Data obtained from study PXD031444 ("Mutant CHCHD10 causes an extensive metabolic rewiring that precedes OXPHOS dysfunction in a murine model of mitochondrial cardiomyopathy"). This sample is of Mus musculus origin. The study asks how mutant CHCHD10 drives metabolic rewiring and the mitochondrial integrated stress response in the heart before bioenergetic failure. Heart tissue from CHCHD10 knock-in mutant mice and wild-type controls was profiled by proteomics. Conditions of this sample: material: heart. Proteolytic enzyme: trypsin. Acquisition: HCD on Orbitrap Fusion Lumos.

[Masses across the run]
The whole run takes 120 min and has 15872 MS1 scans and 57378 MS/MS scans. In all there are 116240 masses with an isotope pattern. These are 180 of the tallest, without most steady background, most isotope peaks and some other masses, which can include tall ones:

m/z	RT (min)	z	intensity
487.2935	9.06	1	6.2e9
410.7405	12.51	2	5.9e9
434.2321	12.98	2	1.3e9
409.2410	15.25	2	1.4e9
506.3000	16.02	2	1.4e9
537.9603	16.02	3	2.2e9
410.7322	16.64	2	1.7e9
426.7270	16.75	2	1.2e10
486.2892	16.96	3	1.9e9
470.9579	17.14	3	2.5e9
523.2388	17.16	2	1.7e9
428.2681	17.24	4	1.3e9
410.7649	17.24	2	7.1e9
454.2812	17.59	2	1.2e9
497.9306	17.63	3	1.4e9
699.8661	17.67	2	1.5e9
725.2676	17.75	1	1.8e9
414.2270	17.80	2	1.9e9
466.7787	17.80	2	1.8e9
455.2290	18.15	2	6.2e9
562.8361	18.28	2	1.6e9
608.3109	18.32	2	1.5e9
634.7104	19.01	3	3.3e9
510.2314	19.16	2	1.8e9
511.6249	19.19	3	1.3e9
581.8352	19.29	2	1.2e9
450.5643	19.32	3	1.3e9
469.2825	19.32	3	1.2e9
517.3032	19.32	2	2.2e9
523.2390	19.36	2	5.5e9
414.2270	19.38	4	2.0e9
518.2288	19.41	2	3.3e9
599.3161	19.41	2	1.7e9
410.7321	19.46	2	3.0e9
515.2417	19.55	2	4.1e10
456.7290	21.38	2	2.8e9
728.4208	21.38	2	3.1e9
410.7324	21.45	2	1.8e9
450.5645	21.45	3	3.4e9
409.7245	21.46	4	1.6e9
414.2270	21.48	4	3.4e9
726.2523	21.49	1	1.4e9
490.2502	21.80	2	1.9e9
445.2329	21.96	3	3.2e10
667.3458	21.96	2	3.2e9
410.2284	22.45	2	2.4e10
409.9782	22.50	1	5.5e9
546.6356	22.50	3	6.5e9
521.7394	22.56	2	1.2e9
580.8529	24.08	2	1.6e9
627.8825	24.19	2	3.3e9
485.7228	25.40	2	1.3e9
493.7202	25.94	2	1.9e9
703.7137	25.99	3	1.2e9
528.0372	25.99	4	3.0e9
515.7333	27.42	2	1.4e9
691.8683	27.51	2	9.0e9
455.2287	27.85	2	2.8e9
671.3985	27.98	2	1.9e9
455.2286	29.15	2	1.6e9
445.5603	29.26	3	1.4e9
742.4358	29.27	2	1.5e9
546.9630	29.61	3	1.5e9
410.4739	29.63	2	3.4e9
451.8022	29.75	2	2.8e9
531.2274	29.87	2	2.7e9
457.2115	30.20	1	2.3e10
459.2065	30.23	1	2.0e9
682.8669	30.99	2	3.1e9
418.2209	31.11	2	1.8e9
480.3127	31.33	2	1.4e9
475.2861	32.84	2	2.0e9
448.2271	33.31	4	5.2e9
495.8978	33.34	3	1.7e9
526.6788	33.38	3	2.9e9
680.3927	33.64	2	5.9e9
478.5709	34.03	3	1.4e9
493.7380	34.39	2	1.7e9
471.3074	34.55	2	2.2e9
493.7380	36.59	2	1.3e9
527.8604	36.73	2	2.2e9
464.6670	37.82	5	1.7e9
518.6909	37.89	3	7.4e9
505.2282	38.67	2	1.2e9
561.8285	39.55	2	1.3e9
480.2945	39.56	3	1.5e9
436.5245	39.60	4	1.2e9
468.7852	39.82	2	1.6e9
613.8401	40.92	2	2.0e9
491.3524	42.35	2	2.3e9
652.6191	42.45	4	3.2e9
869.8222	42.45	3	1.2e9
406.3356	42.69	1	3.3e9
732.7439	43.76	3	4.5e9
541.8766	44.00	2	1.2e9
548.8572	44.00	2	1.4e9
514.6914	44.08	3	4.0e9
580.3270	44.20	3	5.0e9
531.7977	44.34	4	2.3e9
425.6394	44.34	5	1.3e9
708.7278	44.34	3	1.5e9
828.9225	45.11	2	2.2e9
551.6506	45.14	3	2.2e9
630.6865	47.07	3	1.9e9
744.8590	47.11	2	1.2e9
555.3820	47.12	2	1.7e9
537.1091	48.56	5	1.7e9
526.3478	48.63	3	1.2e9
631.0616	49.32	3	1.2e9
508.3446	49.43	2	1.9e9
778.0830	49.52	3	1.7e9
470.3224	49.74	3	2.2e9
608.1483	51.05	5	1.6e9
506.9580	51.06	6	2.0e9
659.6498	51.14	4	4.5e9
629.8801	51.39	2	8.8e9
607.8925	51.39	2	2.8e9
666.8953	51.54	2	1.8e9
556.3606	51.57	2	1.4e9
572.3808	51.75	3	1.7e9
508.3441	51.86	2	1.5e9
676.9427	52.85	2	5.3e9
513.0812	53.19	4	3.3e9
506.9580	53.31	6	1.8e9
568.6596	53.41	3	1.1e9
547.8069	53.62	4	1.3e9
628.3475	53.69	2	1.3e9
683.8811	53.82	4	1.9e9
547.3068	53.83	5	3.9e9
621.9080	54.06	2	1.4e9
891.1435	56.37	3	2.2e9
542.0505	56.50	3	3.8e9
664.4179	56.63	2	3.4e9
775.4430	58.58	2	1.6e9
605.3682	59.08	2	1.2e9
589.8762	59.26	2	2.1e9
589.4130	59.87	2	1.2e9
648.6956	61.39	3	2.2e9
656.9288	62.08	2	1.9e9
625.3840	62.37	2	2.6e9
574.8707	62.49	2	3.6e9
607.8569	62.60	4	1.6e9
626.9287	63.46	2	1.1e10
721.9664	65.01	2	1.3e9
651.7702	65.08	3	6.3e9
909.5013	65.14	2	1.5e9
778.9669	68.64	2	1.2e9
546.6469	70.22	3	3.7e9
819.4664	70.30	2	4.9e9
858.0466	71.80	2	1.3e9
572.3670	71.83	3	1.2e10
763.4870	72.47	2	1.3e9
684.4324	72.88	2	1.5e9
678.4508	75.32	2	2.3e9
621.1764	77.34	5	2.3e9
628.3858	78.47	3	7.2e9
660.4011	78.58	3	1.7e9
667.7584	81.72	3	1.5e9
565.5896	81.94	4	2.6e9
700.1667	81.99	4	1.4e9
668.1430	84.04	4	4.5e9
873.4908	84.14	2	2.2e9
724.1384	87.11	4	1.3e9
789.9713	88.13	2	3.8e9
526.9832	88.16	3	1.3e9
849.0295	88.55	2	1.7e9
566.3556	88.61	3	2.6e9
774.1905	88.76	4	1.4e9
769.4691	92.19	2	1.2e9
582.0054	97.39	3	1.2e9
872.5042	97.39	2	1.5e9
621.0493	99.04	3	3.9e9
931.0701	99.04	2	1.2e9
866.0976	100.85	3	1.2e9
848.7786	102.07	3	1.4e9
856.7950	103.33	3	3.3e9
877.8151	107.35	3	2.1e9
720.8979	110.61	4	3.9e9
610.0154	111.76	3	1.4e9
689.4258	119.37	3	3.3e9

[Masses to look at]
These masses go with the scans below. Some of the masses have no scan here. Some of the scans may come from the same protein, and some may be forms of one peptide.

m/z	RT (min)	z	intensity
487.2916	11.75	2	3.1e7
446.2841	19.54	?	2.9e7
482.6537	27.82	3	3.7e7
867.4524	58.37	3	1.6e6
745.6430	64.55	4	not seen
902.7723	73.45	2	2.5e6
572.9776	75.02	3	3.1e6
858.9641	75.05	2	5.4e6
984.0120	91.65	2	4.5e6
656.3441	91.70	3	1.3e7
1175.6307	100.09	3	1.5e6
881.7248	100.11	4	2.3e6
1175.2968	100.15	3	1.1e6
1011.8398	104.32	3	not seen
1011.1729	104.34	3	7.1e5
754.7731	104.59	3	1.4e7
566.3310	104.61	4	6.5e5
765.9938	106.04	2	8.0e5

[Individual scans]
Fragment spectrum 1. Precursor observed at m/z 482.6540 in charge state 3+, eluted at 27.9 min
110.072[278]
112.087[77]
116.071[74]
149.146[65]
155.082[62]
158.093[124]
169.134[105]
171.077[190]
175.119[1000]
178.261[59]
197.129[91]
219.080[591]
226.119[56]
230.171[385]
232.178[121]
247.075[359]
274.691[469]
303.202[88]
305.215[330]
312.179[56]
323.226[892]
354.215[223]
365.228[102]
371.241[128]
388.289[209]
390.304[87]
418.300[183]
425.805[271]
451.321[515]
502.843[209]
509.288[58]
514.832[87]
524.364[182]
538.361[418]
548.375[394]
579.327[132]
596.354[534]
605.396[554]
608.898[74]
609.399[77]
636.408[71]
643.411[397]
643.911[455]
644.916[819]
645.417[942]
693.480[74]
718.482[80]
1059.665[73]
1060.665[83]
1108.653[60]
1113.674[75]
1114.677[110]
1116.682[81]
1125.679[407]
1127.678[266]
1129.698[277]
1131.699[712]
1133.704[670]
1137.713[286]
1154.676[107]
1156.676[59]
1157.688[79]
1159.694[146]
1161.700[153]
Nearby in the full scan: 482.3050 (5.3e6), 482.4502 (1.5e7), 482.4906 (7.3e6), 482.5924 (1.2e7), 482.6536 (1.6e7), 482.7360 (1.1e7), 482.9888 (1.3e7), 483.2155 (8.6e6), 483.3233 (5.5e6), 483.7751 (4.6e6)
Suggested sequence: (tmtpro)-LK(tmtpro)PGAPVR
Chance of being right: 99%
Annotation:
110.072[278] (unassigned)
112.087[77] (imm. R-NH3)
116.071[74] (unassigned)
149.146[65] (unassigned)
155.082[62] (unassigned)
158.093[124] (y1-NH3)
169.134[105] (unassigned)
171.077[190] (unassigned)
175.119[1000] (y1)
178.261[59] (unassigned)
197.129[91] (unassigned)
219.080[591] (unassigned)
226.119[56] (int(PGA))
230.171[385] (unassigned)
232.178[121] (unassigned)
247.075[359] (unassigned)
274.691[469] (unassigned)
303.202[88] (unassigned)
305.215[330] (cleaved tag)
312.179[56] (unassigned)
323.226[892] (unassigned)
354.215[223] (y3-NH3)
365.228[102] (unassigned)
371.241[128] (y3)
388.289[209] (unassigned)
390.304[87] (a1)
418.300[183] (b1)
425.805[271] (b2^2)
451.321[515] (unassigned)
502.843[209] (b4^2)
509.288[58] (unassigned)
514.832[87] (y7^2)
524.364[182] (unassigned)
538.361[418] (b5^2)
548.375[394] (unassigned)
579.327[132] (y6-NH3)
596.354[534] (y6)
605.396[554] (unassigned)
608.898[74] (unassigned)
609.399[77] (unassigned)
636.408[71] (unassigned)
643.411[397] (unassigned)
643.911[455] (unassigned)
644.916[819] (unassigned)
645.417[942] (unassigned)
693.480[74] (unassigned)
718.482[80] (unassigned)
1059.665[73] (unassigned)
1060.665[83] (unassigned)
1108.653[60] (unassigned)
1113.674[75] (unassigned)
1114.677[110] (unassigned)
1116.682[81] (unassigned)
1125.679[407] (unassigned)
1127.678[266] (unassigned)
1129.698[277] (unassigned)
1131.699[712] (unassigned)
1133.704[670] (unassigned)
1137.713[286] (unassigned)
1154.676[107] (unassigned)
1156.676[59] (unassigned)
1157.688[79] (unassigned)
1159.694[146] (unassigned)
1161.700[153] (unassigned)

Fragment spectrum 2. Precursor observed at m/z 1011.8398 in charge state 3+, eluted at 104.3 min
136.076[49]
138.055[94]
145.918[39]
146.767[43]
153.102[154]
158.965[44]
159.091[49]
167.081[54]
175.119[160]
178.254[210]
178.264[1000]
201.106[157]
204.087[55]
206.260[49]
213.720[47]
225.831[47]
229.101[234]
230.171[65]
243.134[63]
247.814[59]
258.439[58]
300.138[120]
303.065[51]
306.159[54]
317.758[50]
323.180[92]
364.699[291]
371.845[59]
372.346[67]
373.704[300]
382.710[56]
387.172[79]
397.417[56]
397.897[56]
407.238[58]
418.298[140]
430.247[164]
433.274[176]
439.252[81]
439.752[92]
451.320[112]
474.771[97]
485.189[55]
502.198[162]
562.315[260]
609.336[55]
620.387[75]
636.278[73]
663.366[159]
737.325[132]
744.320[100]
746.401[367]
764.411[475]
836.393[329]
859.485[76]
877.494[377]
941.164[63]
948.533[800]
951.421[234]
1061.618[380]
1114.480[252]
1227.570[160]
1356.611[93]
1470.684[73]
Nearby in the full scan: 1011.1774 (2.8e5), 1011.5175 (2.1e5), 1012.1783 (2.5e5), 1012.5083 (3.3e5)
Suggested sequence: (tmtpro)-GAETTLALPMASDLELYDVTENSMR picked at isotope +2
Chance of being right: 99%
Annotation:
136.076[49] (imm. Y)
138.055[94] (unassigned)
145.918[39] (unassigned)
146.767[43] (unassigned)
153.102[154] (unassigned)
158.965[44] (unassigned)
159.091[49] (unassigned)
167.081[54] (unassigned)
175.119[160] (y1)
178.254[210] (unassigned)
178.264[1000] (unassigned)
201.106[157] (int(PM-CO))
204.087[55] (unassigned)
206.260[49] (unassigned)
213.720[47] (unassigned)
225.831[47] (unassigned)
229.101[234] (int(PM))
230.171[65] (unassigned)
243.134[63] (int(LE))
247.814[59] (unassigned)
258.439[58] (unassigned)
300.138[120] (int(PMA))
303.065[51] (unassigned)
306.159[54] (y2)
317.758[50] (unassigned)
323.180[92] (unassigned)
364.699[291] (unassigned)
371.845[59] (unassigned)
372.346[67] (unassigned)
373.704[300] (unassigned)
382.710[56] (unassigned)
387.172[79] (int(PMAS))
397.417[56] (unassigned)
397.897[56] (unassigned)
407.238[58] (unassigned)
418.298[140] (unassigned)
430.247[164] (unassigned)
433.274[176] (b2)
439.252[81] (unassigned)
439.752[92] (unassigned)
451.320[112] (unassigned)
474.771[97] (unassigned)
485.189[55] (unassigned)
502.198[162] (int(PMASD))
562.315[260] (b3)
609.336[55] (unassigned)
620.387[75] (unassigned)
636.278[73] (y5)
663.366[159] (b4)
737.325[132] (y6)
744.320[100] (unassigned)
746.401[367] (b5-H2O)
764.411[475] (b5)
836.393[329] (y7)
859.485[76] (b6-H2O)
877.494[377] (b6)
941.164[63] (unassigned)
948.533[800] (b7)
951.421[234] (y8)
1061.618[380] (b8)
1114.480[252] (y9)
1227.570[160] (y10)
1356.611[93] (y11)
1470.684[73] (unassigned)

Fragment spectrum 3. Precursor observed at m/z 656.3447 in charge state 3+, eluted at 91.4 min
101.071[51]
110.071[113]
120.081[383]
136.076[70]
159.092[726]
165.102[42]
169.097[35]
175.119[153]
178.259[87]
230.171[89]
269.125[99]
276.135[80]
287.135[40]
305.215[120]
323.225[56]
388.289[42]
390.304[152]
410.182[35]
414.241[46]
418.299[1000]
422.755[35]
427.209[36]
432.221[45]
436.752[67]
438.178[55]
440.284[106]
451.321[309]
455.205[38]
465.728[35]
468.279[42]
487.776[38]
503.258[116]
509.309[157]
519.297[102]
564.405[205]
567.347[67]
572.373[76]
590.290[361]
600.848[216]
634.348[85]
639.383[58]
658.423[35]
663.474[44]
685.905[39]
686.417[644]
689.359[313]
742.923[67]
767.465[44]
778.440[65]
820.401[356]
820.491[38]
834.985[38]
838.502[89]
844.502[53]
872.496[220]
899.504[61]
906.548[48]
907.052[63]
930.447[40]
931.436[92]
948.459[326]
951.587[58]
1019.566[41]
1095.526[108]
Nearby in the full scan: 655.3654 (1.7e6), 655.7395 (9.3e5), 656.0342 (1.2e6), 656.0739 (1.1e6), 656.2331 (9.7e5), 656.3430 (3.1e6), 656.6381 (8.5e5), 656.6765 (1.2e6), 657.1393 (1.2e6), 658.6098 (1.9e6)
Suggested sequence: (tmtpro)-IPGNWFQMVSAQER
Chance of being right: 99%
Annotation:
101.071[51] (imm. Q)
110.071[113] (unassigned)
120.081[383] (imm. F)
136.076[70] (unassigned)
159.092[726] (imm. W)
165.102[42] (unassigned)
169.097[35] (unassigned)
175.119[153] (y1)
178.259[87] (unassigned)
230.171[89] (unassigned)
269.125[99] (int(PGN))
276.135[80] (int(FQ))
287.135[40] (y2-NH3)
305.215[120] (cleaved tag)
323.225[56] (unassigned)
388.289[42] (unassigned)
390.304[152] (a1)
410.182[35] (unassigned)
414.241[46] (unassigned)
418.299[1000] (b1)
422.755[35] (unassigned)
427.209[36] (unassigned)
432.221[45] (y3)
436.752[67] (unassigned)
438.178[55] (unassigned)
440.284[106] (unassigned)
451.321[309] (unassigned)
455.205[38] (int(PGNW))
465.728[35] (y8-H2O^2)
468.279[42] (unassigned)
487.776[38] (unassigned)
503.258[116] (y4)
509.309[157] (unassigned)
519.297[102] (unassigned)
564.405[205] (unassigned)
567.347[67] (unassigned)
572.373[76] (b3)
590.290[361] (y5)
600.848[216] (unassigned)
634.348[85] (unassigned)
639.383[58] (unassigned)
658.423[35] (a4)
663.474[44] (unassigned)
685.905[39] (unassigned)
686.417[644] (b4)
689.359[313] (y6)
742.923[67] (unassigned)
767.465[44] (unassigned)
778.440[65] (unassigned)
820.401[356] (y7)
820.491[38] (unassigned)
834.985[38] (unassigned)
838.502[89] (unassigned)
844.502[53] (a5)
872.496[220] (b5)
899.504[61] (unassigned)
906.548[48] (unassigned)
907.052[63] (unassigned)
930.447[40] (y8-H2O)
931.436[92] (y8-NH3)
948.459[326] (y8)
951.587[58] (unassigned)
1019.566[41] (b6)
1095.526[108] (y9)

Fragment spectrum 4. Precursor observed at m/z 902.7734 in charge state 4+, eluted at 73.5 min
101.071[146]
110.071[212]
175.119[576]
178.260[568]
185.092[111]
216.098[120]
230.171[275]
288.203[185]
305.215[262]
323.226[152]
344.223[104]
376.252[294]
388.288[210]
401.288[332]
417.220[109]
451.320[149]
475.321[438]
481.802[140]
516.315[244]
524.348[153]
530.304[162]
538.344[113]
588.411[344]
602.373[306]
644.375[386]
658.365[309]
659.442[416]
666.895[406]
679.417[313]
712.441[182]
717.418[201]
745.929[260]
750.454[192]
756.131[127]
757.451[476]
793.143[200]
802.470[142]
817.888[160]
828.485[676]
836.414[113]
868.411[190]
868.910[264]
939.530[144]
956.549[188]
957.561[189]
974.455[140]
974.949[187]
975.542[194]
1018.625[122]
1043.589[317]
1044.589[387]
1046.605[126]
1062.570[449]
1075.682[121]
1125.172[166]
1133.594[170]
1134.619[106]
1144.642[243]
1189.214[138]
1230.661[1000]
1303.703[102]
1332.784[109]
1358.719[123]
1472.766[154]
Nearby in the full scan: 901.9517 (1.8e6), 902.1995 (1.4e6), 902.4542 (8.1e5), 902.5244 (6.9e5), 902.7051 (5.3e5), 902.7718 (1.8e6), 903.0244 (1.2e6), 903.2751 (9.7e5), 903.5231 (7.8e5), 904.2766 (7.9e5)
Suggested sequence: (tmtpro)-RLTVTSLQETGLK(tmtpro)VNQPASFAVQLNGAR picked at isotope +1
Chance of being right: 99%
Annotation:
101.071[146] (imm. Q)
110.071[212] (unassigned)
175.119[576] (y1)
178.260[568] (unassigned)
185.092[111] (unassigned)
216.098[120] (unassigned)
230.171[275] (unassigned)
288.203[185] (unassigned)
305.215[262] (cleaved tag)
323.226[152] (unassigned)
344.223[104] (unassigned)
376.252[294] (unassigned)
388.288[210] (unassigned)
401.288[332] (unassigned)
417.220[109] (y4)
451.320[149] (unassigned)
475.321[438] (unassigned)
481.802[140] (b6^2)
516.315[244] (unassigned)
524.348[153] (unassigned)
530.304[162] (y5)
538.344[113] (b7^2)
588.411[344] (unassigned)
602.373[306] (b8^2)
644.375[386] (unassigned)
658.365[309] (y6)
659.442[416] (unassigned)
666.895[406] (b9^2)
679.417[313] (b13^3)
712.441[182] (b14^3)
717.418[201] (b10^2)
745.929[260] (b11^2)
750.454[192] (b15^3)
756.131[127] (unassigned)
757.451[476] (unassigned)
793.143[200] (b16^3)
802.470[142] (b12^2)
817.888[160] (unassigned)
828.485[676] (unassigned)
836.414[113] (unassigned)
868.411[190] (unassigned)
868.910[264] (unassigned)
939.530[144] (unassigned)
956.549[188] (unassigned)
957.561[189] (unassigned)
974.455[140] (unassigned)
974.949[187] (unassigned)
975.542[194] (y9)
1018.625[122] (b13^2)
1043.589[317] (unassigned)
1044.589[387] (unassigned)
1046.605[126] (unassigned)
1062.570[449] (y10)
1075.682[121] (b7)
1125.172[166] (b15^2)
1133.594[170] (unassigned)
1134.619[106] (unassigned)
1144.642[243] (unassigned)
1189.214[138] (b16^2)
1230.661[1000] (y12)
1303.703[102] (unassigned)
1332.784[109] (b9)
1358.719[123] (y13)
1472.766[154] (y14)

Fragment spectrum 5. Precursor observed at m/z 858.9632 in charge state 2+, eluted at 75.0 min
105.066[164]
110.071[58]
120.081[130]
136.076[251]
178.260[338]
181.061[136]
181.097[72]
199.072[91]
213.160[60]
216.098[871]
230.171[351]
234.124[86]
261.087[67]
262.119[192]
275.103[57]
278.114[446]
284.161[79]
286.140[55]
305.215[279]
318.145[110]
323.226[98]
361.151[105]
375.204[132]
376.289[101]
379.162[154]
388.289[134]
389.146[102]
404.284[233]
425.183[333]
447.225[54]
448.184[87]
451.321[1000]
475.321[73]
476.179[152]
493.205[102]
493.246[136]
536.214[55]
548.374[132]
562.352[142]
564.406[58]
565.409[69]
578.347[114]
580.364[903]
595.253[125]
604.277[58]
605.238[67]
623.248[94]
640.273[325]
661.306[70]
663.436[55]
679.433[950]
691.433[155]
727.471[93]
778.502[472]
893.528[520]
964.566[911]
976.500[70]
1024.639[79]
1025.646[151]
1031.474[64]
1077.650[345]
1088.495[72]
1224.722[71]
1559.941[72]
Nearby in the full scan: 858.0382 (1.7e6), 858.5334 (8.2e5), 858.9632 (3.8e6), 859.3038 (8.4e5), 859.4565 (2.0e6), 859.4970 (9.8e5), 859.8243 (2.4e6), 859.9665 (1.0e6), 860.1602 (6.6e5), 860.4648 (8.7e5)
Suggested sequence: SQYNFIADVVEK(tmtpro)
Chance of being right: 99%
Annotation:
105.066[164] (unassigned)
110.071[58] (unassigned)
120.081[130] (imm. F)
136.076[251] (imm. Y)
178.260[338] (unassigned)
181.061[136] (unassigned)
181.097[72] (unassigned)
199.072[91] (b2-NH3)
213.160[60] (unassigned)
216.098[871] (b2)
230.171[351] (unassigned)
234.124[86] (int(NF-CO))
261.087[67] (unassigned)
262.119[192] (int(NF))
275.103[57] (unassigned)
278.114[446] (int(YN))
284.161[79] (unassigned)
286.140[55] (int(ADV))
305.215[279] (cleaved tag)
318.145[110] (unassigned)
323.226[98] (unassigned)
361.151[105] (b3-H2O)
375.204[132] (int(NFI))
376.289[101] (unassigned)
379.162[154] (b3)
388.289[134] (unassigned)
389.146[102] (unassigned)
404.284[233] (unassigned)
425.183[333] (int(YNF))
447.225[54] (int(FIAD))
448.184[87] (unassigned)
451.321[1000] (y1)
475.321[73] (unassigned)
476.179[152] (b4-NH3)
493.205[102] (b4)
493.246[136] (unassigned)
536.214[55] (unassigned)
548.374[132] (unassigned)
562.352[142] (y2-H2O)
564.406[58] (unassigned)
565.409[69] (unassigned)
578.347[114] (unassigned)
580.364[903] (y2)
595.253[125] (unassigned)
604.277[58] (unassigned)
605.238[67] (unassigned)
623.248[94] (b5-NH3)
640.273[325] (b5)
661.306[70] (unassigned)
663.436[55] (unassigned)
679.433[950] (y3)
691.433[155] (unassigned)
727.471[93] (unassigned)
778.502[472] (y4)
893.528[520] (y5)
964.566[911] (y6)
976.500[70] (unassigned)
1024.639[79] (unassigned)
1025.646[151] (unassigned)
1031.474[64] (unassigned)
1077.650[345] (y7)
1088.495[72] (unassigned)
1224.722[71] (y8)
1559.941[72] (unassigned)

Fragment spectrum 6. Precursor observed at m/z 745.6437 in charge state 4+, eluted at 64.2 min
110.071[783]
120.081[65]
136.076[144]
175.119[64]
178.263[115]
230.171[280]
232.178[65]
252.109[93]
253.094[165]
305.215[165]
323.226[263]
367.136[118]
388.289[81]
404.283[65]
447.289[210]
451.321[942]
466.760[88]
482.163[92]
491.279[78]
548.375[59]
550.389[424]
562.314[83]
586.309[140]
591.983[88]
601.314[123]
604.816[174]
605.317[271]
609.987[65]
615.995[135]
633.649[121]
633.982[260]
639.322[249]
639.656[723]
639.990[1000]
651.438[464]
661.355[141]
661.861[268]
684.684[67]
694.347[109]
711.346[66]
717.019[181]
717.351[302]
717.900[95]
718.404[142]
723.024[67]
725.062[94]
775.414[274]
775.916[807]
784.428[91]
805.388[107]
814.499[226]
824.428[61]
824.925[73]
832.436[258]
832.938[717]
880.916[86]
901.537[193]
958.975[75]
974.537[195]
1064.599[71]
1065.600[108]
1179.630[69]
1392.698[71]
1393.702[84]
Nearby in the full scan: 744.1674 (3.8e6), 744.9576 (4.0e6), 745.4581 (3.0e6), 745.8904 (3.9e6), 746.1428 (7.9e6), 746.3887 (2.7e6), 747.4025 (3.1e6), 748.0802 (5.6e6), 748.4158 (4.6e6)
Suggested sequence: (tmtpro)-GEAVRDFEIIDNHDYSYTVK(tmtpro)
Chance of being right: 99%
Annotation:
110.071[783] (imm. H)
120.081[65] (imm. F)
136.076[144] (imm. Y)
175.119[64] (unassigned)
178.263[115] (unassigned)
230.171[280] (unassigned)
232.178[65] (unassigned)
252.109[93] (unassigned)
253.094[165] (unassigned)
305.215[165] (cleaved tag)
323.226[263] (unassigned)
367.136[118] (int(DNH))
388.289[81] (unassigned)
404.283[65] (unassigned)
447.289[210] (unassigned)
451.321[942] (y1)
466.760[88] (b6^2)
482.163[92] (int(DNHD))
491.279[78] (b2)
548.375[59] (unassigned)
550.389[424] (y2)
562.314[83] (b3)
586.309[140] (unassigned)
591.983[88] (unassigned)
601.314[123] (unassigned)
604.816[174] (b8^2)
605.317[271] (y17^4)
609.987[65] (unassigned)
615.995[135] (unassigned)
633.649[121] (unassigned)
633.982[260] (unassigned)
639.322[249] (b14^3)
639.656[723] (unassigned)
639.990[1000] (unassigned)
651.438[464] (y3)
661.355[141] (b9^2)
661.861[268] (unassigned)
684.684[67] (unassigned)
694.347[109] (unassigned)
711.346[66] (unassigned)
717.019[181] (unassigned)
717.351[302] (unassigned)
717.900[95] (b10^2)
718.404[142] (b10^2 M+1)
723.024[67] (unassigned)
725.062[94] (unassigned)
775.414[274] (b11^2)
775.916[807] (unassigned)
784.428[91] (unassigned)
805.388[107] (unassigned)
814.499[226] (y4)
824.428[61] (unassigned)
824.925[73] (unassigned)
832.436[258] (b12^2)
832.938[717] (unassigned)
880.916[86] (unassigned)
901.537[193] (y5)
958.975[75] (unassigned)
974.537[195] (unassigned)
1064.599[71] (y6)
1065.600[108] (unassigned)
1179.630[69] (y7)
1392.698[71] (unassigned)
1393.702[84] (unassigned)

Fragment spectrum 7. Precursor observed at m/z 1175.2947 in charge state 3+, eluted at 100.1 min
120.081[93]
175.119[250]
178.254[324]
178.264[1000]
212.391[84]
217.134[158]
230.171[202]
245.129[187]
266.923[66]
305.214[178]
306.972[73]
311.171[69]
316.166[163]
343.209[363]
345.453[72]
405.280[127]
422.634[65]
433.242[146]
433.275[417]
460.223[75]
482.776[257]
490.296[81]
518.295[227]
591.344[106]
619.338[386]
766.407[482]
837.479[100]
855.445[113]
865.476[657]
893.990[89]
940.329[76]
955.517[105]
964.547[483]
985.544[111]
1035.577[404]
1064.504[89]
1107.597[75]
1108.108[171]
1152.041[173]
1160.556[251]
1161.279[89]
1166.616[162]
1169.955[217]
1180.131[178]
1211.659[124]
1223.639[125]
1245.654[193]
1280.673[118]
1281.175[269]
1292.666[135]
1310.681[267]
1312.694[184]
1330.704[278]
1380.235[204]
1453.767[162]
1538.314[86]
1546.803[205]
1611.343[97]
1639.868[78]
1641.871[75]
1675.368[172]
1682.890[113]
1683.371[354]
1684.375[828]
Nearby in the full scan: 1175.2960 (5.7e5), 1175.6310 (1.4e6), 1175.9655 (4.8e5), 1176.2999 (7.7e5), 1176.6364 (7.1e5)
Suggested sequence: (tmtpro)-QGEFVVAMGSPFALQNTITSGIVSSAQRPAR
Chance of being right: 90%
Annotation:
120.081[93] (imm. F)
175.119[250] (y1)
178.254[324] (unassigned)
178.264[1000] (unassigned)
212.391[84] (unassigned)
217.134[158] (int(PF-CO))
230.171[202] (unassigned)
245.129[187] (int(PF))
266.923[66] (unassigned)
305.214[178] (cleaved tag)
306.972[73] (unassigned)
311.171[69] (unassigned)
316.166[163] (int(PFA))
343.209[363] (y3)
345.453[72] (unassigned)
405.280[127] (a1)
422.634[65] (unassigned)
433.242[146] (unassigned)
433.275[417] (b1)
460.223[75] (unassigned)
482.776[257] (unassigned)
490.296[81] (b2)
518.295[227] (unassigned)
591.344[106] (a3)
619.338[386] (b3)
766.407[482] (b4)
837.479[100] (a5)
855.445[113] (y8-NH3)
865.476[657] (b5)
893.990[89] (unassigned)
940.329[76] (unassigned)
955.517[105] (unassigned)
964.547[483] (b6)
985.544[111] (y19^2)
1035.577[404] (b7)
1064.504[89] (unassigned)
1107.597[75] (y21^2)
1108.108[171] (y21^2 M+1)
1152.041[173] (unassigned)
1160.556[251] (unassigned)
1161.279[89] (unassigned)
1166.616[162] (b8)
1169.955[217] (unassigned)
1180.131[178] (unassigned)
1211.659[124] (y12-NH3)
1223.639[125] (b9)
1245.654[193] (unassigned)
1280.673[118] (y25^2)
1281.175[269] (y25^2 M+1)
1292.666[135] (b10-H2O)
1310.681[267] (b10)
1312.694[184] (y13-NH3)
1330.704[278] (unassigned)
1380.235[204] (unassigned)
1453.767[162] (unassigned)
1538.314[86] (unassigned)
1546.803[205] (unassigned)
1611.343[97] (unassigned)
1639.868[78] (b29^2)
1641.871[75] (unassigned)
1675.368[172] (b30^2)
1682.890[113] (unassigned)
1683.371[354] (unassigned)
1684.375[828] (unassigned)

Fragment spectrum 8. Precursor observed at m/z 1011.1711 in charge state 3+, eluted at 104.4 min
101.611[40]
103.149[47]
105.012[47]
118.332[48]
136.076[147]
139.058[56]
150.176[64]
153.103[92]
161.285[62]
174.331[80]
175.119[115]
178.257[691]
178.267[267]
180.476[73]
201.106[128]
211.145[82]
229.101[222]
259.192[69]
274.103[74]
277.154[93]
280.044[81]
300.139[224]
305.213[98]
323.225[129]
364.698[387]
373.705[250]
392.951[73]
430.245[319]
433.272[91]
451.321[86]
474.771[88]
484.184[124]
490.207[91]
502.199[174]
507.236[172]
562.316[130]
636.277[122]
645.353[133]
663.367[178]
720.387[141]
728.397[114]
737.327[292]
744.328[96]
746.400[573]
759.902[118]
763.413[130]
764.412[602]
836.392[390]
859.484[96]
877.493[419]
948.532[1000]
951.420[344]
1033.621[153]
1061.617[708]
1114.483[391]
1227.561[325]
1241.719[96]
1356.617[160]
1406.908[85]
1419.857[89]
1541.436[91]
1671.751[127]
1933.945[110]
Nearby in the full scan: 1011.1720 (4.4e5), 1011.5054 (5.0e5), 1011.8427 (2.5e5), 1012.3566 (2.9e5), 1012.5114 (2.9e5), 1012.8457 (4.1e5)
Suggested sequence: (tmtpro)-GAETTLALPMASDLELYDVTENSMR
Chance of being right: 99%
Annotation:
101.611[40] (unassigned)
103.149[47] (unassigned)
105.012[47] (unassigned)
118.332[48] (unassigned)
136.076[147] (imm. Y)
139.058[56] (unassigned)
150.176[64] (unassigned)
153.103[92] (unassigned)
161.285[62] (unassigned)
174.331[80] (unassigned)
175.119[115] (y1)
178.257[691] (unassigned)
178.267[267] (unassigned)
180.476[73] (unassigned)
201.106[128] (int(PM-CO))
211.145[82] (int(LP))
229.101[222] (int(PM))
259.192[69] (unassigned)
274.103[74] (int(ASD))
277.154[93] (int(LY))
280.044[81] (unassigned)
300.139[224] (int(PMA))
305.213[98] (cleaved tag)
323.225[129] (unassigned)
364.698[387] (unassigned)
373.705[250] (unassigned)
392.951[73] (unassigned)
430.245[319] (unassigned)
433.272[91] (b2)
451.321[86] (unassigned)
474.771[88] (unassigned)
484.184[124] (unassigned)
490.207[91] (y4-NH3)
502.199[174] (int(PMASD))
507.236[172] (y4)
562.316[130] (b3)
636.277[122] (y5)
645.353[133] (b4-H2O)
663.367[178] (b4)
720.387[141] (unassigned)
728.397[114] (unassigned)
737.327[292] (y6)
744.328[96] (unassigned)
746.400[573] (b5-H2O)
759.902[118] (unassigned)
763.413[130] (unassigned)
764.412[602] (b5)
836.392[390] (y7)
859.484[96] (b6-H2O)
877.493[419] (b6)
948.532[1000] (b7)
951.420[344] (y8)
1033.621[153] (a8)
1061.617[708] (b8)
1114.483[391] (y9)
1227.561[325] (y10)
1241.719[96] (unassigned)
1356.617[160] (y11)
1406.908[85] (unassigned)
1419.857[89] (unassigned)
1541.436[91] (unassigned)
1671.751[127] (y14)
1933.945[110] (unassigned)

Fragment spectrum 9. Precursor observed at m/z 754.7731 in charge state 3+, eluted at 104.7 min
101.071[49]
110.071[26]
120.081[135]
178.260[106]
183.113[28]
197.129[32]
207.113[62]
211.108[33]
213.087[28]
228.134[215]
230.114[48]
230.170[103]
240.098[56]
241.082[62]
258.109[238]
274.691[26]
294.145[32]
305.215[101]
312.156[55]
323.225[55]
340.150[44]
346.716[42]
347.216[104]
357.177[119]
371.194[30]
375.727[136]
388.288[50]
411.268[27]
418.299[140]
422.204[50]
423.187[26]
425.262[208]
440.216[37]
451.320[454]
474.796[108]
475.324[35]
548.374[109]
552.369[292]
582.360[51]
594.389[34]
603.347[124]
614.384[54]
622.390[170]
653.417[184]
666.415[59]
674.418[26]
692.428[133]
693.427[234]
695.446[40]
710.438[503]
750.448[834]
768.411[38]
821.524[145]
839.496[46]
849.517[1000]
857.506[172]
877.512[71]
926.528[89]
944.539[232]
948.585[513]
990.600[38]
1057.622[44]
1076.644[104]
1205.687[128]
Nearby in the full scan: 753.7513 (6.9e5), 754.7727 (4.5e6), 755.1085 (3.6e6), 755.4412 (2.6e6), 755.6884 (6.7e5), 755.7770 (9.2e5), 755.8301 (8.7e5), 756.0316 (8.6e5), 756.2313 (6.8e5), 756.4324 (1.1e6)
Suggested sequence: (tmtpro)-LGFAGVVQEISFGTTK(tmtpro)
Chance of being right: 99%
Annotation:
101.071[49] (imm. Q)
110.071[26] (unassigned)
120.081[135] (imm. F)
178.260[106] (unassigned)
183.113[28] (unassigned)
197.129[32] (unassigned)
207.113[62] (unassigned)
211.108[33] (unassigned)
213.087[28] (unassigned)
228.134[215] (int(VQ))
230.114[48] (int(QE-CO))
230.170[103] (unassigned)
240.098[56] (int(QE-H2O))
241.082[62] (unassigned)
258.109[238] (int(QE))
274.691[26] (unassigned)
294.145[32] (unassigned)
305.215[101] (cleaved tag)
312.156[55] (unassigned)
323.225[55] (unassigned)
340.150[44] (unassigned)
346.716[42] (y4-H2O^2)
347.216[104] (unassigned)
357.177[119] (int(VQE))
371.194[30] (int(QEI))
375.727[136] (unassigned)
388.288[50] (unassigned)
411.268[27] (unassigned)
418.299[140] (b1)
422.204[50] (unassigned)
423.187[26] (unassigned)
425.262[208] (unassigned)
440.216[37] (unassigned)
451.320[454] (y1)
474.796[108] (unassigned)
475.324[35] (b2)
548.374[109] (unassigned)
552.369[292] (y2)
582.360[51] (unassigned)
594.389[34] (a3)
603.347[124] (unassigned)
614.384[54] (unassigned)
622.390[170] (b3)
653.417[184] (y3)
666.415[59] (unassigned)
674.418[26] (unassigned)
692.428[133] (y4-H2O)
693.427[234] (b4)
695.446[40] (unassigned)
710.438[503] (y4)
750.448[834] (b5)
768.411[38] (unassigned)
821.524[145] (a6)
839.496[46] (y5-H2O)
849.517[1000] (b6)
857.506[172] (y5)
877.512[71] (unassigned)
926.528[89] (y6-H2O)
944.539[232] (y6)
948.585[513] (b7)
990.600[38] (unassigned)
1057.622[44] (y7)
1076.644[104] (b8)
1205.687[128] (b9)

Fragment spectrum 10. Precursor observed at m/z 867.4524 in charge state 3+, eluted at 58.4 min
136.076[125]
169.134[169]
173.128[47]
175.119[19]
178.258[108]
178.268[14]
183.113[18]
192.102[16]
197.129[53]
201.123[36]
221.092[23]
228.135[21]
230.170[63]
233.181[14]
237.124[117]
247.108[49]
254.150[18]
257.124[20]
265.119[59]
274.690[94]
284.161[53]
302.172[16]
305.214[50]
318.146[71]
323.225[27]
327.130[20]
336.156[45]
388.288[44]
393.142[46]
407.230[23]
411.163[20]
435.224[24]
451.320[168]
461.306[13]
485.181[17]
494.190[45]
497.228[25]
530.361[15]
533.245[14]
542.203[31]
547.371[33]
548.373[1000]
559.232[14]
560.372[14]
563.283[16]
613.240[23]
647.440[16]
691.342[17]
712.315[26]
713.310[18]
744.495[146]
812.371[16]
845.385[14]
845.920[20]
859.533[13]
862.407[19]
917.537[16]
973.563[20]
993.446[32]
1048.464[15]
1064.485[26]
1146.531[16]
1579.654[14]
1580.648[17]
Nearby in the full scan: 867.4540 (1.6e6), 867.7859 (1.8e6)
Suggested sequence: YTAVQQGNMAVTVTYGGDPVPK(tmtpro)
Chance of being right: 99%
Annotation:
136.076[125] (imm. Y)
169.134[169] (int(PV-CO))
173.128[47] (int(VT-CO))
175.119[19] (unassigned)
178.258[108] (unassigned)
178.268[14] (unassigned)
183.113[18] (int(VT-H2O))
192.102[16] (unassigned)
197.129[53] (int(PV))
201.123[36] (int(VT))
221.092[23] (int(YG))
228.135[21] (int(VQ))
230.170[63] (unassigned)
233.181[14] (unassigned)
237.124[117] (a2)
247.108[49] (b2-H2O)
254.150[18] (unassigned)
257.124[20] (int(QQ))
265.119[59] (b2)
274.690[94] (y2^2)
284.161[53] (int(TVT-H2O))
302.172[16] (int(TVT))
305.214[50] (cleaved tag)
318.146[71] (b3-H2O)
323.225[27] (unassigned)
327.130[20] (int(GGDP))
336.156[45] (b3)
388.288[44] (unassigned)
393.142[46] (int(YGGD))
407.230[23] (a4)
411.163[20] (unassigned)
435.224[24] (b4)
451.320[168] (y1)
461.306[13] (unassigned)
485.181[17] (unassigned)
494.190[45] (unassigned)
497.228[25] (unassigned)
530.361[15] (y2-H2O)
533.245[14] (unassigned)
542.203[31] (unassigned)
547.371[33] (unassigned)
548.373[1000] (y2)
559.232[14] (unassigned)
560.372[14] (unassigned)
563.283[16] (b5)
613.240[23] (unassigned)
647.440[16] (y3)
691.342[17] (b6)
712.315[26] (unassigned)
713.310[18] (unassigned)
744.495[146] (y4)
812.371[16] (unassigned)
845.385[14] (b8-NH3)
845.920[20] (unassigned)
859.533[13] (unassigned)
862.407[19] (b8)
917.537[16] (unassigned)
973.563[20] (y7)
993.446[32] (b9)
1048.464[15] (unassigned)
1064.485[26] (b10)
1146.531[16] (b11-NH3)
1579.654[14] (unassigned)
1580.648[17] (unassigned)

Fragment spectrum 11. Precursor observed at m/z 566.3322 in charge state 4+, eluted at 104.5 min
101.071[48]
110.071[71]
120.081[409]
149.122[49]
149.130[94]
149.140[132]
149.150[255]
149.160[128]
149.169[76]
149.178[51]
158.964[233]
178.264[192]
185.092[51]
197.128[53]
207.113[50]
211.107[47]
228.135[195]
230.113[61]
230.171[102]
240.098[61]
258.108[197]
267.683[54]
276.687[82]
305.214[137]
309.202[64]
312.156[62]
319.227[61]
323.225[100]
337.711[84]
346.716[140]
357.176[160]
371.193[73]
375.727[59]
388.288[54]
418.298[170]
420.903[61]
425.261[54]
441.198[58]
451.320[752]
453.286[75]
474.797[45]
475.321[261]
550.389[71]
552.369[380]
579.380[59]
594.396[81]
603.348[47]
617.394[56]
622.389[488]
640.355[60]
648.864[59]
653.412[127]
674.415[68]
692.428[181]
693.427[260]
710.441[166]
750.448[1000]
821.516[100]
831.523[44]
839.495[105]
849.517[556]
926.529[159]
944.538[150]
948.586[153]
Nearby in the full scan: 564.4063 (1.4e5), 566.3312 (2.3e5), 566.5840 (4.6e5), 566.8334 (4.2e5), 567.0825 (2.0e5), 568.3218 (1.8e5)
The same neutral mass as scan 9, in a different charge state and at about the same time. The peaks in common include that scan's b5, b6, b7, y1, y2, y3, y4 and y6.
Suggested sequence: (tmtpro)-LGFAGVVQEISFGTTK(tmtpro)
Chance of being right: 99%
Annotation:
101.071[48] (imm. Q)
110.071[71] (unassigned)
120.081[409] (imm. F)
149.122[49] (unassigned)
149.130[94] (unassigned)
149.140[132] (unassigned)
149.150[255] (unassigned)
149.160[128] (unassigned)
149.169[76] (unassigned)
149.178[51] (unassigned)
158.964[233] (unassigned)
178.264[192] (unassigned)
185.092[51] (unassigned)
197.128[53] (unassigned)
207.113[50] (unassigned)
211.107[47] (unassigned)
228.135[195] (int(VQ))
230.113[61] (int(QE-CO))
230.171[102] (unassigned)
240.098[61] (int(QE-H2O))
258.108[197] (int(QE))
267.683[54] (y2-H2O^2)
276.687[82] (y2^2)
305.214[137] (cleaved tag)
309.202[64] (unassigned)
312.156[62] (unassigned)
319.227[61] (unassigned)
323.225[100] (unassigned)
337.711[84] (unassigned)
346.716[140] (y4-H2O^2)
357.176[160] (int(VQE))
371.193[73] (int(QEI))
375.727[59] (unassigned)
388.288[54] (unassigned)
418.298[170] (b1)
420.903[61] (unassigned)
425.261[54] (unassigned)
441.198[58] (unassigned)
451.320[752] (y1)
453.286[75] (unassigned)
474.797[45] (unassigned)
475.321[261] (b2)
550.389[71] (unassigned)
552.369[380] (y2)
579.380[59] (unassigned)
594.396[81] (a3)
603.348[47] (unassigned)
617.394[56] (unassigned)
622.389[488] (b3)
640.355[60] (unassigned)
648.864[59] (y9-H2O^2)
653.412[127] (y3)
674.415[68] (unassigned)
692.428[181] (y4-H2O)
693.427[260] (b4)
710.441[166] (y4)
750.448[1000] (b5)
821.516[100] (a6)
831.523[44] (unassigned)
839.495[105] (y5-H2O)
849.517[556] (b6)
926.529[159] (y6-H2O)
944.538[150] (y6)
948.586[153] (b7)

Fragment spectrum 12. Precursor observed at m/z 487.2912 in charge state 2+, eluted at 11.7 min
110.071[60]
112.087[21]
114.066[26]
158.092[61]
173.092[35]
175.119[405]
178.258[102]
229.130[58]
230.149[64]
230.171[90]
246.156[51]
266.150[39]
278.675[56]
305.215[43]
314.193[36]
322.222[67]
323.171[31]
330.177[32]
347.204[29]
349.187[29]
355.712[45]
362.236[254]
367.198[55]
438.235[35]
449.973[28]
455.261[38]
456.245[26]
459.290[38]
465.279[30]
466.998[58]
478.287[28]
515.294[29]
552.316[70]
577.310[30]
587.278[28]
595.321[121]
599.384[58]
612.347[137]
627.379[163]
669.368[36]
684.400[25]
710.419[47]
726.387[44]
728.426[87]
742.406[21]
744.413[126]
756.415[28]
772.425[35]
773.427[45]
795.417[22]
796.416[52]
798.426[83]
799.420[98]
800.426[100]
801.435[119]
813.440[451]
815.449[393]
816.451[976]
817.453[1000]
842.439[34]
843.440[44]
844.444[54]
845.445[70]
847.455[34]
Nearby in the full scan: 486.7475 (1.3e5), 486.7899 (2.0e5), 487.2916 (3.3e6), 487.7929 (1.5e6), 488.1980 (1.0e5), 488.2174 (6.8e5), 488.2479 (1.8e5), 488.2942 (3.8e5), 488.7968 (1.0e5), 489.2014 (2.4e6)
Suggested sequence: (tmtpro)-GPPATAR
Chance of being right: 99%
Annotation:
110.071[60] (unassigned)
112.087[21] (imm. R-NH3)
114.066[26] (unassigned)
158.092[61] (y1-NH3)
173.092[35] (unassigned)
175.119[405] (y1)
178.258[102] (unassigned)
229.130[58] (y2-NH3)
230.149[64] (unassigned)
230.171[90] (unassigned)
246.156[51] (y2)
266.150[39] (int(PPA))
278.675[56] (unassigned)
305.215[43] (cleaved tag)
314.193[36] (unassigned)
322.222[67] (unassigned)
323.171[31] (unassigned)
330.177[32] (y3-NH3)
347.204[29] (y3)
349.187[29] (unassigned)
355.712[45] (unassigned)
362.236[254] (b1)
367.198[55] (int(PPAT))
438.235[35] (int(PPATA))
449.973[28] (unassigned)
455.261[38] (unassigned)
456.245[26] (unassigned)
459.290[38] (b2)
465.279[30] (unassigned)
466.998[58] (unassigned)
478.287[28] (prec-H2O^2)
515.294[29] (y5)
552.316[70] (unassigned)
577.310[30] (unassigned)
587.278[28] (unassigned)
595.321[121] (y6-NH3)
599.384[58] (a4)
612.347[137] (y6)
627.379[163] (b4)
669.368[36] (unassigned)
684.400[25] (unassigned)
710.419[47] (b5-H2O)
726.387[44] (unassigned)
728.426[87] (b5)
742.406[21] (unassigned)
744.413[126] (unassigned)
756.415[28] (unassigned)
772.425[35] (unassigned)
773.427[45] (unassigned)
795.417[22] (unassigned)
796.416[52] (unassigned)
798.426[83] (unassigned)
799.420[98] (unassigned)
800.426[100] (unassigned)
801.435[119] (unassigned)
813.440[451] (unassigned)
815.449[393] (unassigned)
816.451[976] (unassigned)
817.453[1000] (unassigned)
842.439[34] (unassigned)
843.440[44] (unassigned)
844.444[54] (unassigned)
845.445[70] (unassigned)
847.455[34] (unassigned)

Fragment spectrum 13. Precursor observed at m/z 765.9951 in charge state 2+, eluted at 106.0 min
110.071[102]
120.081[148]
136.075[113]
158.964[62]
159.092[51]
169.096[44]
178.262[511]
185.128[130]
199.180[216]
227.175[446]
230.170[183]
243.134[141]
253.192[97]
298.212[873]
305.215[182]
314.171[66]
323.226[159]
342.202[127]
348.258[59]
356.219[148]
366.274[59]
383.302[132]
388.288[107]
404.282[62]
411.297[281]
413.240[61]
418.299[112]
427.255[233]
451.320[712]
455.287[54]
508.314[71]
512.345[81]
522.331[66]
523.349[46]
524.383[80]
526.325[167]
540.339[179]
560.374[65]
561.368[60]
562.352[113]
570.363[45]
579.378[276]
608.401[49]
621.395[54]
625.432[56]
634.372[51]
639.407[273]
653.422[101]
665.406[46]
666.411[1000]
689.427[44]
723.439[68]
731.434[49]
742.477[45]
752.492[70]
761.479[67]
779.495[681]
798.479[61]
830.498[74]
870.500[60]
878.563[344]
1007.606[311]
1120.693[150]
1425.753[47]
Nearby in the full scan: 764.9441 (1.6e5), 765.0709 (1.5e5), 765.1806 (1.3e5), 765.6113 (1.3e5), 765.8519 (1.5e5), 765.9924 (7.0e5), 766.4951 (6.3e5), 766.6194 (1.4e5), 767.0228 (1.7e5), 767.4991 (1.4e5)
Suggested sequence: LIALLEVLSQK(tmtpro)
Chance of being right: 99%
Annotation:
110.071[102] (unassigned)
120.081[148] (unassigned)
136.075[113] (unassigned)
158.964[62] (unassigned)
159.092[51] (unassigned)
169.096[44] (unassigned)
178.262[511] (unassigned)
185.128[130] (int(IA))
199.180[216] (a2)
227.175[446] (b2)
230.170[183] (unassigned)
243.134[141] (int(LE))
253.192[97] (unassigned)
298.212[873] (b3)
305.215[182] (cleaved tag)
314.171[66] (unassigned)
323.226[159] (unassigned)
342.202[127] (int(LEV))
348.258[59] (unassigned)
356.219[148] (int(LLE))
366.274[59] (unassigned)
383.302[132] (a4)
388.288[107] (unassigned)
404.282[62] (unassigned)
411.297[281] (b4)
413.240[61] (unassigned)
418.299[112] (unassigned)
427.255[233] (int(ALLE))
451.320[712] (y1)
455.287[54] (int(LLEV))
508.314[71] (unassigned)
512.345[81] (unassigned)
522.331[66] (unassigned)
523.349[46] (unassigned)
524.383[80] (b5)
526.325[167] (unassigned)
540.339[179] (unassigned)
560.374[65] (unassigned)
561.368[60] (y2-H2O)
562.352[113] (y2-NH3)
570.363[45] (unassigned)
579.378[276] (y2)
608.401[49] (unassigned)
621.395[54] (unassigned)
625.432[56] (a6)
634.372[51] (unassigned)
639.407[273] (unassigned)
653.422[101] (b6)
665.406[46] (unassigned)
666.411[1000] (y3)
689.427[44] (unassigned)
723.439[68] (unassigned)
731.434[49] (unassigned)
742.477[45] (unassigned)
752.492[70] (b7)
761.479[67] (y4-H2O)
779.495[681] (y4)
798.479[61] (unassigned)
830.498[74] (unassigned)
870.500[60] (unassigned)
878.563[344] (y5)
1007.606[311] (y6)
1120.693[150] (y7)
1425.753[47] (unassigned)

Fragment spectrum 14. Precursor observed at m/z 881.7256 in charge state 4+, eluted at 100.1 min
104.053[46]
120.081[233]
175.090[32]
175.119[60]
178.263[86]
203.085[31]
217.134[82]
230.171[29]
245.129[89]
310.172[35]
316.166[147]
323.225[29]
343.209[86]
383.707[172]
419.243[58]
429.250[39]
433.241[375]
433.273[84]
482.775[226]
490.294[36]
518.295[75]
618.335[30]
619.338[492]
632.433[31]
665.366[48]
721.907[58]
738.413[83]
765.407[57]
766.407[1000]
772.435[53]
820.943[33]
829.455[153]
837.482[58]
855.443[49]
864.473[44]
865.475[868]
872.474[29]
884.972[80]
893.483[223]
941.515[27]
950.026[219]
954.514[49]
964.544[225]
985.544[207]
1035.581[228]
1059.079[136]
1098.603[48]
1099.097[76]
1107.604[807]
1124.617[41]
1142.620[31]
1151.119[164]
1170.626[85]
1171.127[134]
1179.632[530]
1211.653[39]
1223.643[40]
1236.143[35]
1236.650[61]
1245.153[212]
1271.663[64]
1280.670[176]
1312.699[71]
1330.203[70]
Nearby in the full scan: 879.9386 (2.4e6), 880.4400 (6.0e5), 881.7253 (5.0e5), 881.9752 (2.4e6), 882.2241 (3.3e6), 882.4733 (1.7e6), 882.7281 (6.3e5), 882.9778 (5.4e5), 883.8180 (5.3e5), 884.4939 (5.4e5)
The same neutral mass as scan 7, at another charge and at about the same time. Recurring here: scan 7's b6, b7, b9, y1, y3, y19^2, y21^2 and y25^2.
Suggested sequence: (tmtpro)-QGEFVVAMGSPFALQNTITSGIVSSAQRPAR
Chance of being right: 99%
Annotation:
104.053[46] (imm. M)
120.081[233] (imm. F)
175.090[32] (int(AM-CO))
175.119[60] (y1)
178.263[86] (unassigned)
203.085[31] (int(AM))
217.134[82] (int(PF-CO))
230.171[29] (unassigned)
245.129[89] (int(PF))
310.172[35] (unassigned)
316.166[147] (int(PFA))
323.225[29] (unassigned)
343.209[86] (y3)
383.707[172] (unassigned)
419.243[58] (unassigned)
429.250[39] (int(PFAL))
433.241[375] (unassigned)
433.273[84] (b1)
482.775[226] (unassigned)
490.294[36] (b2)
518.295[75] (unassigned)
618.335[30] (unassigned)
619.338[492] (b3)
632.433[31] (unassigned)
665.366[48] (y13^2)
721.907[58] (y14^2)
738.413[83] (a4)
765.407[57] (unassigned)
766.407[1000] (b4)
772.435[53] (y15^2)
820.943[33] (y16-NH3^2)
829.455[153] (y16^2)
837.482[58] (a5)
855.443[49] (y8-NH3)
864.473[44] (unassigned)
865.475[868] (b5)
872.474[29] (y8)
884.972[80] (y17-NH3^2)
893.483[223] (y17^2)
941.515[27] (y18-NH3^2)
950.026[219] (y18^2)
954.514[49] (y9-NH3)
964.544[225] (b6)
985.544[207] (y19^2)
1035.581[228] (b7)
1059.079[136] (y20^2)
1098.603[48] (y21-H2O^2)
1099.097[76] (y21-NH3^2)
1107.604[807] (y21^2)
1124.617[41] (y11-NH3)
1142.620[31] (unassigned)
1151.119[164] (y22^2)
1170.626[85] (y23-H2O^2)
1171.127[134] (y23-NH3^2)
1179.632[530] (y23^2)
1211.653[39] (y12-NH3)
1223.643[40] (b9)
1236.143[35] (y24-H2O^2)
1236.650[61] (y24-NH3^2)
1245.153[212] (y24^2)
1271.663[64] (y25-H2O^2)
1280.670[176] (y25^2)
1312.699[71] (y13-NH3)
1330.203[70] (y26^2)

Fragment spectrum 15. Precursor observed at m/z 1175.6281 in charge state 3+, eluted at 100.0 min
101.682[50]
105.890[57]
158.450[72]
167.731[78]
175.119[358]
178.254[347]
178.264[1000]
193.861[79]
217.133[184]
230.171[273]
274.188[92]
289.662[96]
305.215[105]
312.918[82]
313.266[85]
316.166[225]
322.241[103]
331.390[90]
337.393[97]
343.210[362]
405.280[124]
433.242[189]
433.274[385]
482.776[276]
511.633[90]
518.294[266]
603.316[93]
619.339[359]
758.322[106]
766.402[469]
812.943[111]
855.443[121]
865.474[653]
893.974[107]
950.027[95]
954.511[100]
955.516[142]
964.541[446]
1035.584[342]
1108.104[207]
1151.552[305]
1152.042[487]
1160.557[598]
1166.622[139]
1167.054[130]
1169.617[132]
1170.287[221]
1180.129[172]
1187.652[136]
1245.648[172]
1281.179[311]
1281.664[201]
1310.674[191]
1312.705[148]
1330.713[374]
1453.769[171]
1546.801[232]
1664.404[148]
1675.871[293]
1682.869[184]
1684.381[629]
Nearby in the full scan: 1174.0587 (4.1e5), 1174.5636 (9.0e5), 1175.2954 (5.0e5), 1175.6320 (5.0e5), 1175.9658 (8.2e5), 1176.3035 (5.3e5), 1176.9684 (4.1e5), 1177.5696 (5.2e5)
Against scan 14, the neutral mass is about 0.99 Da heavier. The peaks in common include scan 14's b1, b3, b4, b5, b6, b7, y1 and y3. Moved by the same mass, divided by the ion's charge: scan 14's y17^2 to 893.974, y21^2 to 1108.104, y23^2 to 1180.129, y24^2 to 1245.648, y25^2 to 1281.179.
Suggested sequence: (tmtpro)-QGEFVVAMGSPFALQN(deam)TITSGIVSSAQRPAR
Chance of being right: 50%
Could also be: (tmtpro)-QGEFVVAMGSPFALQ(deam)NTITSGIVSSAQRPAR (confidence 30%)
Annotation under the best match:
101.682[50] (unassigned)
105.890[57] (unassigned)
158.450[72] (unassigned)
167.731[78] (unassigned)
175.119[358] (y1)
178.254[347] (unassigned)
178.264[1000] (unassigned)
193.861[79] (unassigned)
217.133[184] (unassigned)
230.171[273] (unassigned)
274.188[92] (unassigned)
289.662[96] (unassigned)
305.215[105] (cleaved tag)
312.918[82] (unassigned)
313.266[85] (unassigned)
316.166[225] (int(PFA))
322.241[103] (unassigned)
331.390[90] (unassigned)
337.393[97] (unassigned)
343.210[362] (y3)
405.280[124] (a1)
433.242[189] (unassigned)
433.274[385] (b1)
482.776[276] (unassigned)
511.633[90] (unassigned)
518.294[266] (unassigned)
603.316[93] (unassigned)
619.339[359] (b3)
758.322[106] (unassigned)
766.402[469] (b4)
812.943[111] (unassigned)
855.443[121] (y8-NH3)
865.474[653] (b5)
893.974[107] (y17^2)
950.027[95] (unassigned)
954.511[100] (y9-NH3)
955.516[142] (unassigned)
964.541[446] (b6)
1035.584[342] (b7)
1108.104[207] (y21^2)
1151.552[305] (unassigned)
1152.042[487] (unassigned)
1160.557[598] (unassigned)
1166.622[139] (b8)
1167.054[130] (unassigned)
1169.617[132] (prec-H2O^3)
1170.287[221] (unassigned)
1180.129[172] (y23^2)
1187.652[136] (unassigned)
1245.648[172] (y24^2)
1281.179[311] (y25^2)
1281.664[201] (unassigned)
1310.674[191] (b10)
1312.705[148] (y13-NH3)
1330.713[374] (y26^2)
1453.769[171] (y28^2)
1546.801[232] (y30^2)
1664.404[148] (unassigned)
1675.871[293] (b30^2)
1682.869[184] (unassigned)
1684.381[629] (unassigned)

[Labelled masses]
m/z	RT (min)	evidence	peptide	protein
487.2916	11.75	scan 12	(tmtpro)-GPPATAR	Hspb8
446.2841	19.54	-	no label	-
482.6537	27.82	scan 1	(tmtpro)-LK(tmtpro)PGAPVR	Flnc
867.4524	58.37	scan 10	YTAVQQGNMAVTVTYGGDPVPK(tmtpro)	Flnc
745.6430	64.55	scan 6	(tmtpro)-GEAVRDFEIIDNHDYSYTVK(tmtpro)	Flnc
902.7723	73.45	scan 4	(tmtpro)-RLTVTSLQETGLK(tmtpro)VNQPASFAVQLNGAR picked at isotope +1	Flnc
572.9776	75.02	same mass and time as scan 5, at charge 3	SQYNFIADVVEK(tmtpro)	Htra2
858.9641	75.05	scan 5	SQYNFIADVVEK(tmtpro)	Htra2
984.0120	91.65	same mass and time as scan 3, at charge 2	(tmtpro)-IPGNWFQMVSAQER	Flnc
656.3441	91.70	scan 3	(tmtpro)-IPGNWFQMVSAQER	Flnc
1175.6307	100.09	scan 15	(tmtpro)-QGEFVVAMGSPFALQN(deam)TITSGIVSSAQRPAR (site uncertain)	Htra2
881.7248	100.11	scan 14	(tmtpro)-QGEFVVAMGSPFALQNTITSGIVSSAQRPAR	Htra2
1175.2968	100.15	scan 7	(tmtpro)-QGEFVVAMGSPFALQNTITSGIVSSAQRPAR	Htra2
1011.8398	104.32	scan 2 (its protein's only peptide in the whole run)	(tmtpro)-GAETTLALPMASDLELYDVTENSMR picked at isotope +2	Col14a1 (rests on one peptide)
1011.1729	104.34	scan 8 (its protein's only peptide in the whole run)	(tmtpro)-GAETTLALPMASDLELYDVTENSMR	Col14a1 (rests on one peptide)
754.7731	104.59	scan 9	(tmtpro)-LGFAGVVQEISFGTTK(tmtpro)	Cct5
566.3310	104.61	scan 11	(tmtpro)-LGFAGVVQEISFGTTK(tmtpro)	Cct5
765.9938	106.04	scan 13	LIALLEVLSQK(tmtpro)	Flnc (or a close relative)

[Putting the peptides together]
- Scans 1, 3, 4, 6, 10 and 13: 6 peptides of Filamin-C (Flnc, Q8VHX6). These scans cover residues 71-81, 263-270, 913-954, 2161-2174 and 2411-2438 of its 2726 residues. 1 of the peptides could also come from a close relative.
- Scans 5, 7, 14 and 15: 2 peptides of Serine protease HTRA2, mitochondrial (Htra2, Q9JIY5). These scans cover residues 145-156 and 253-283 of its 458 residues.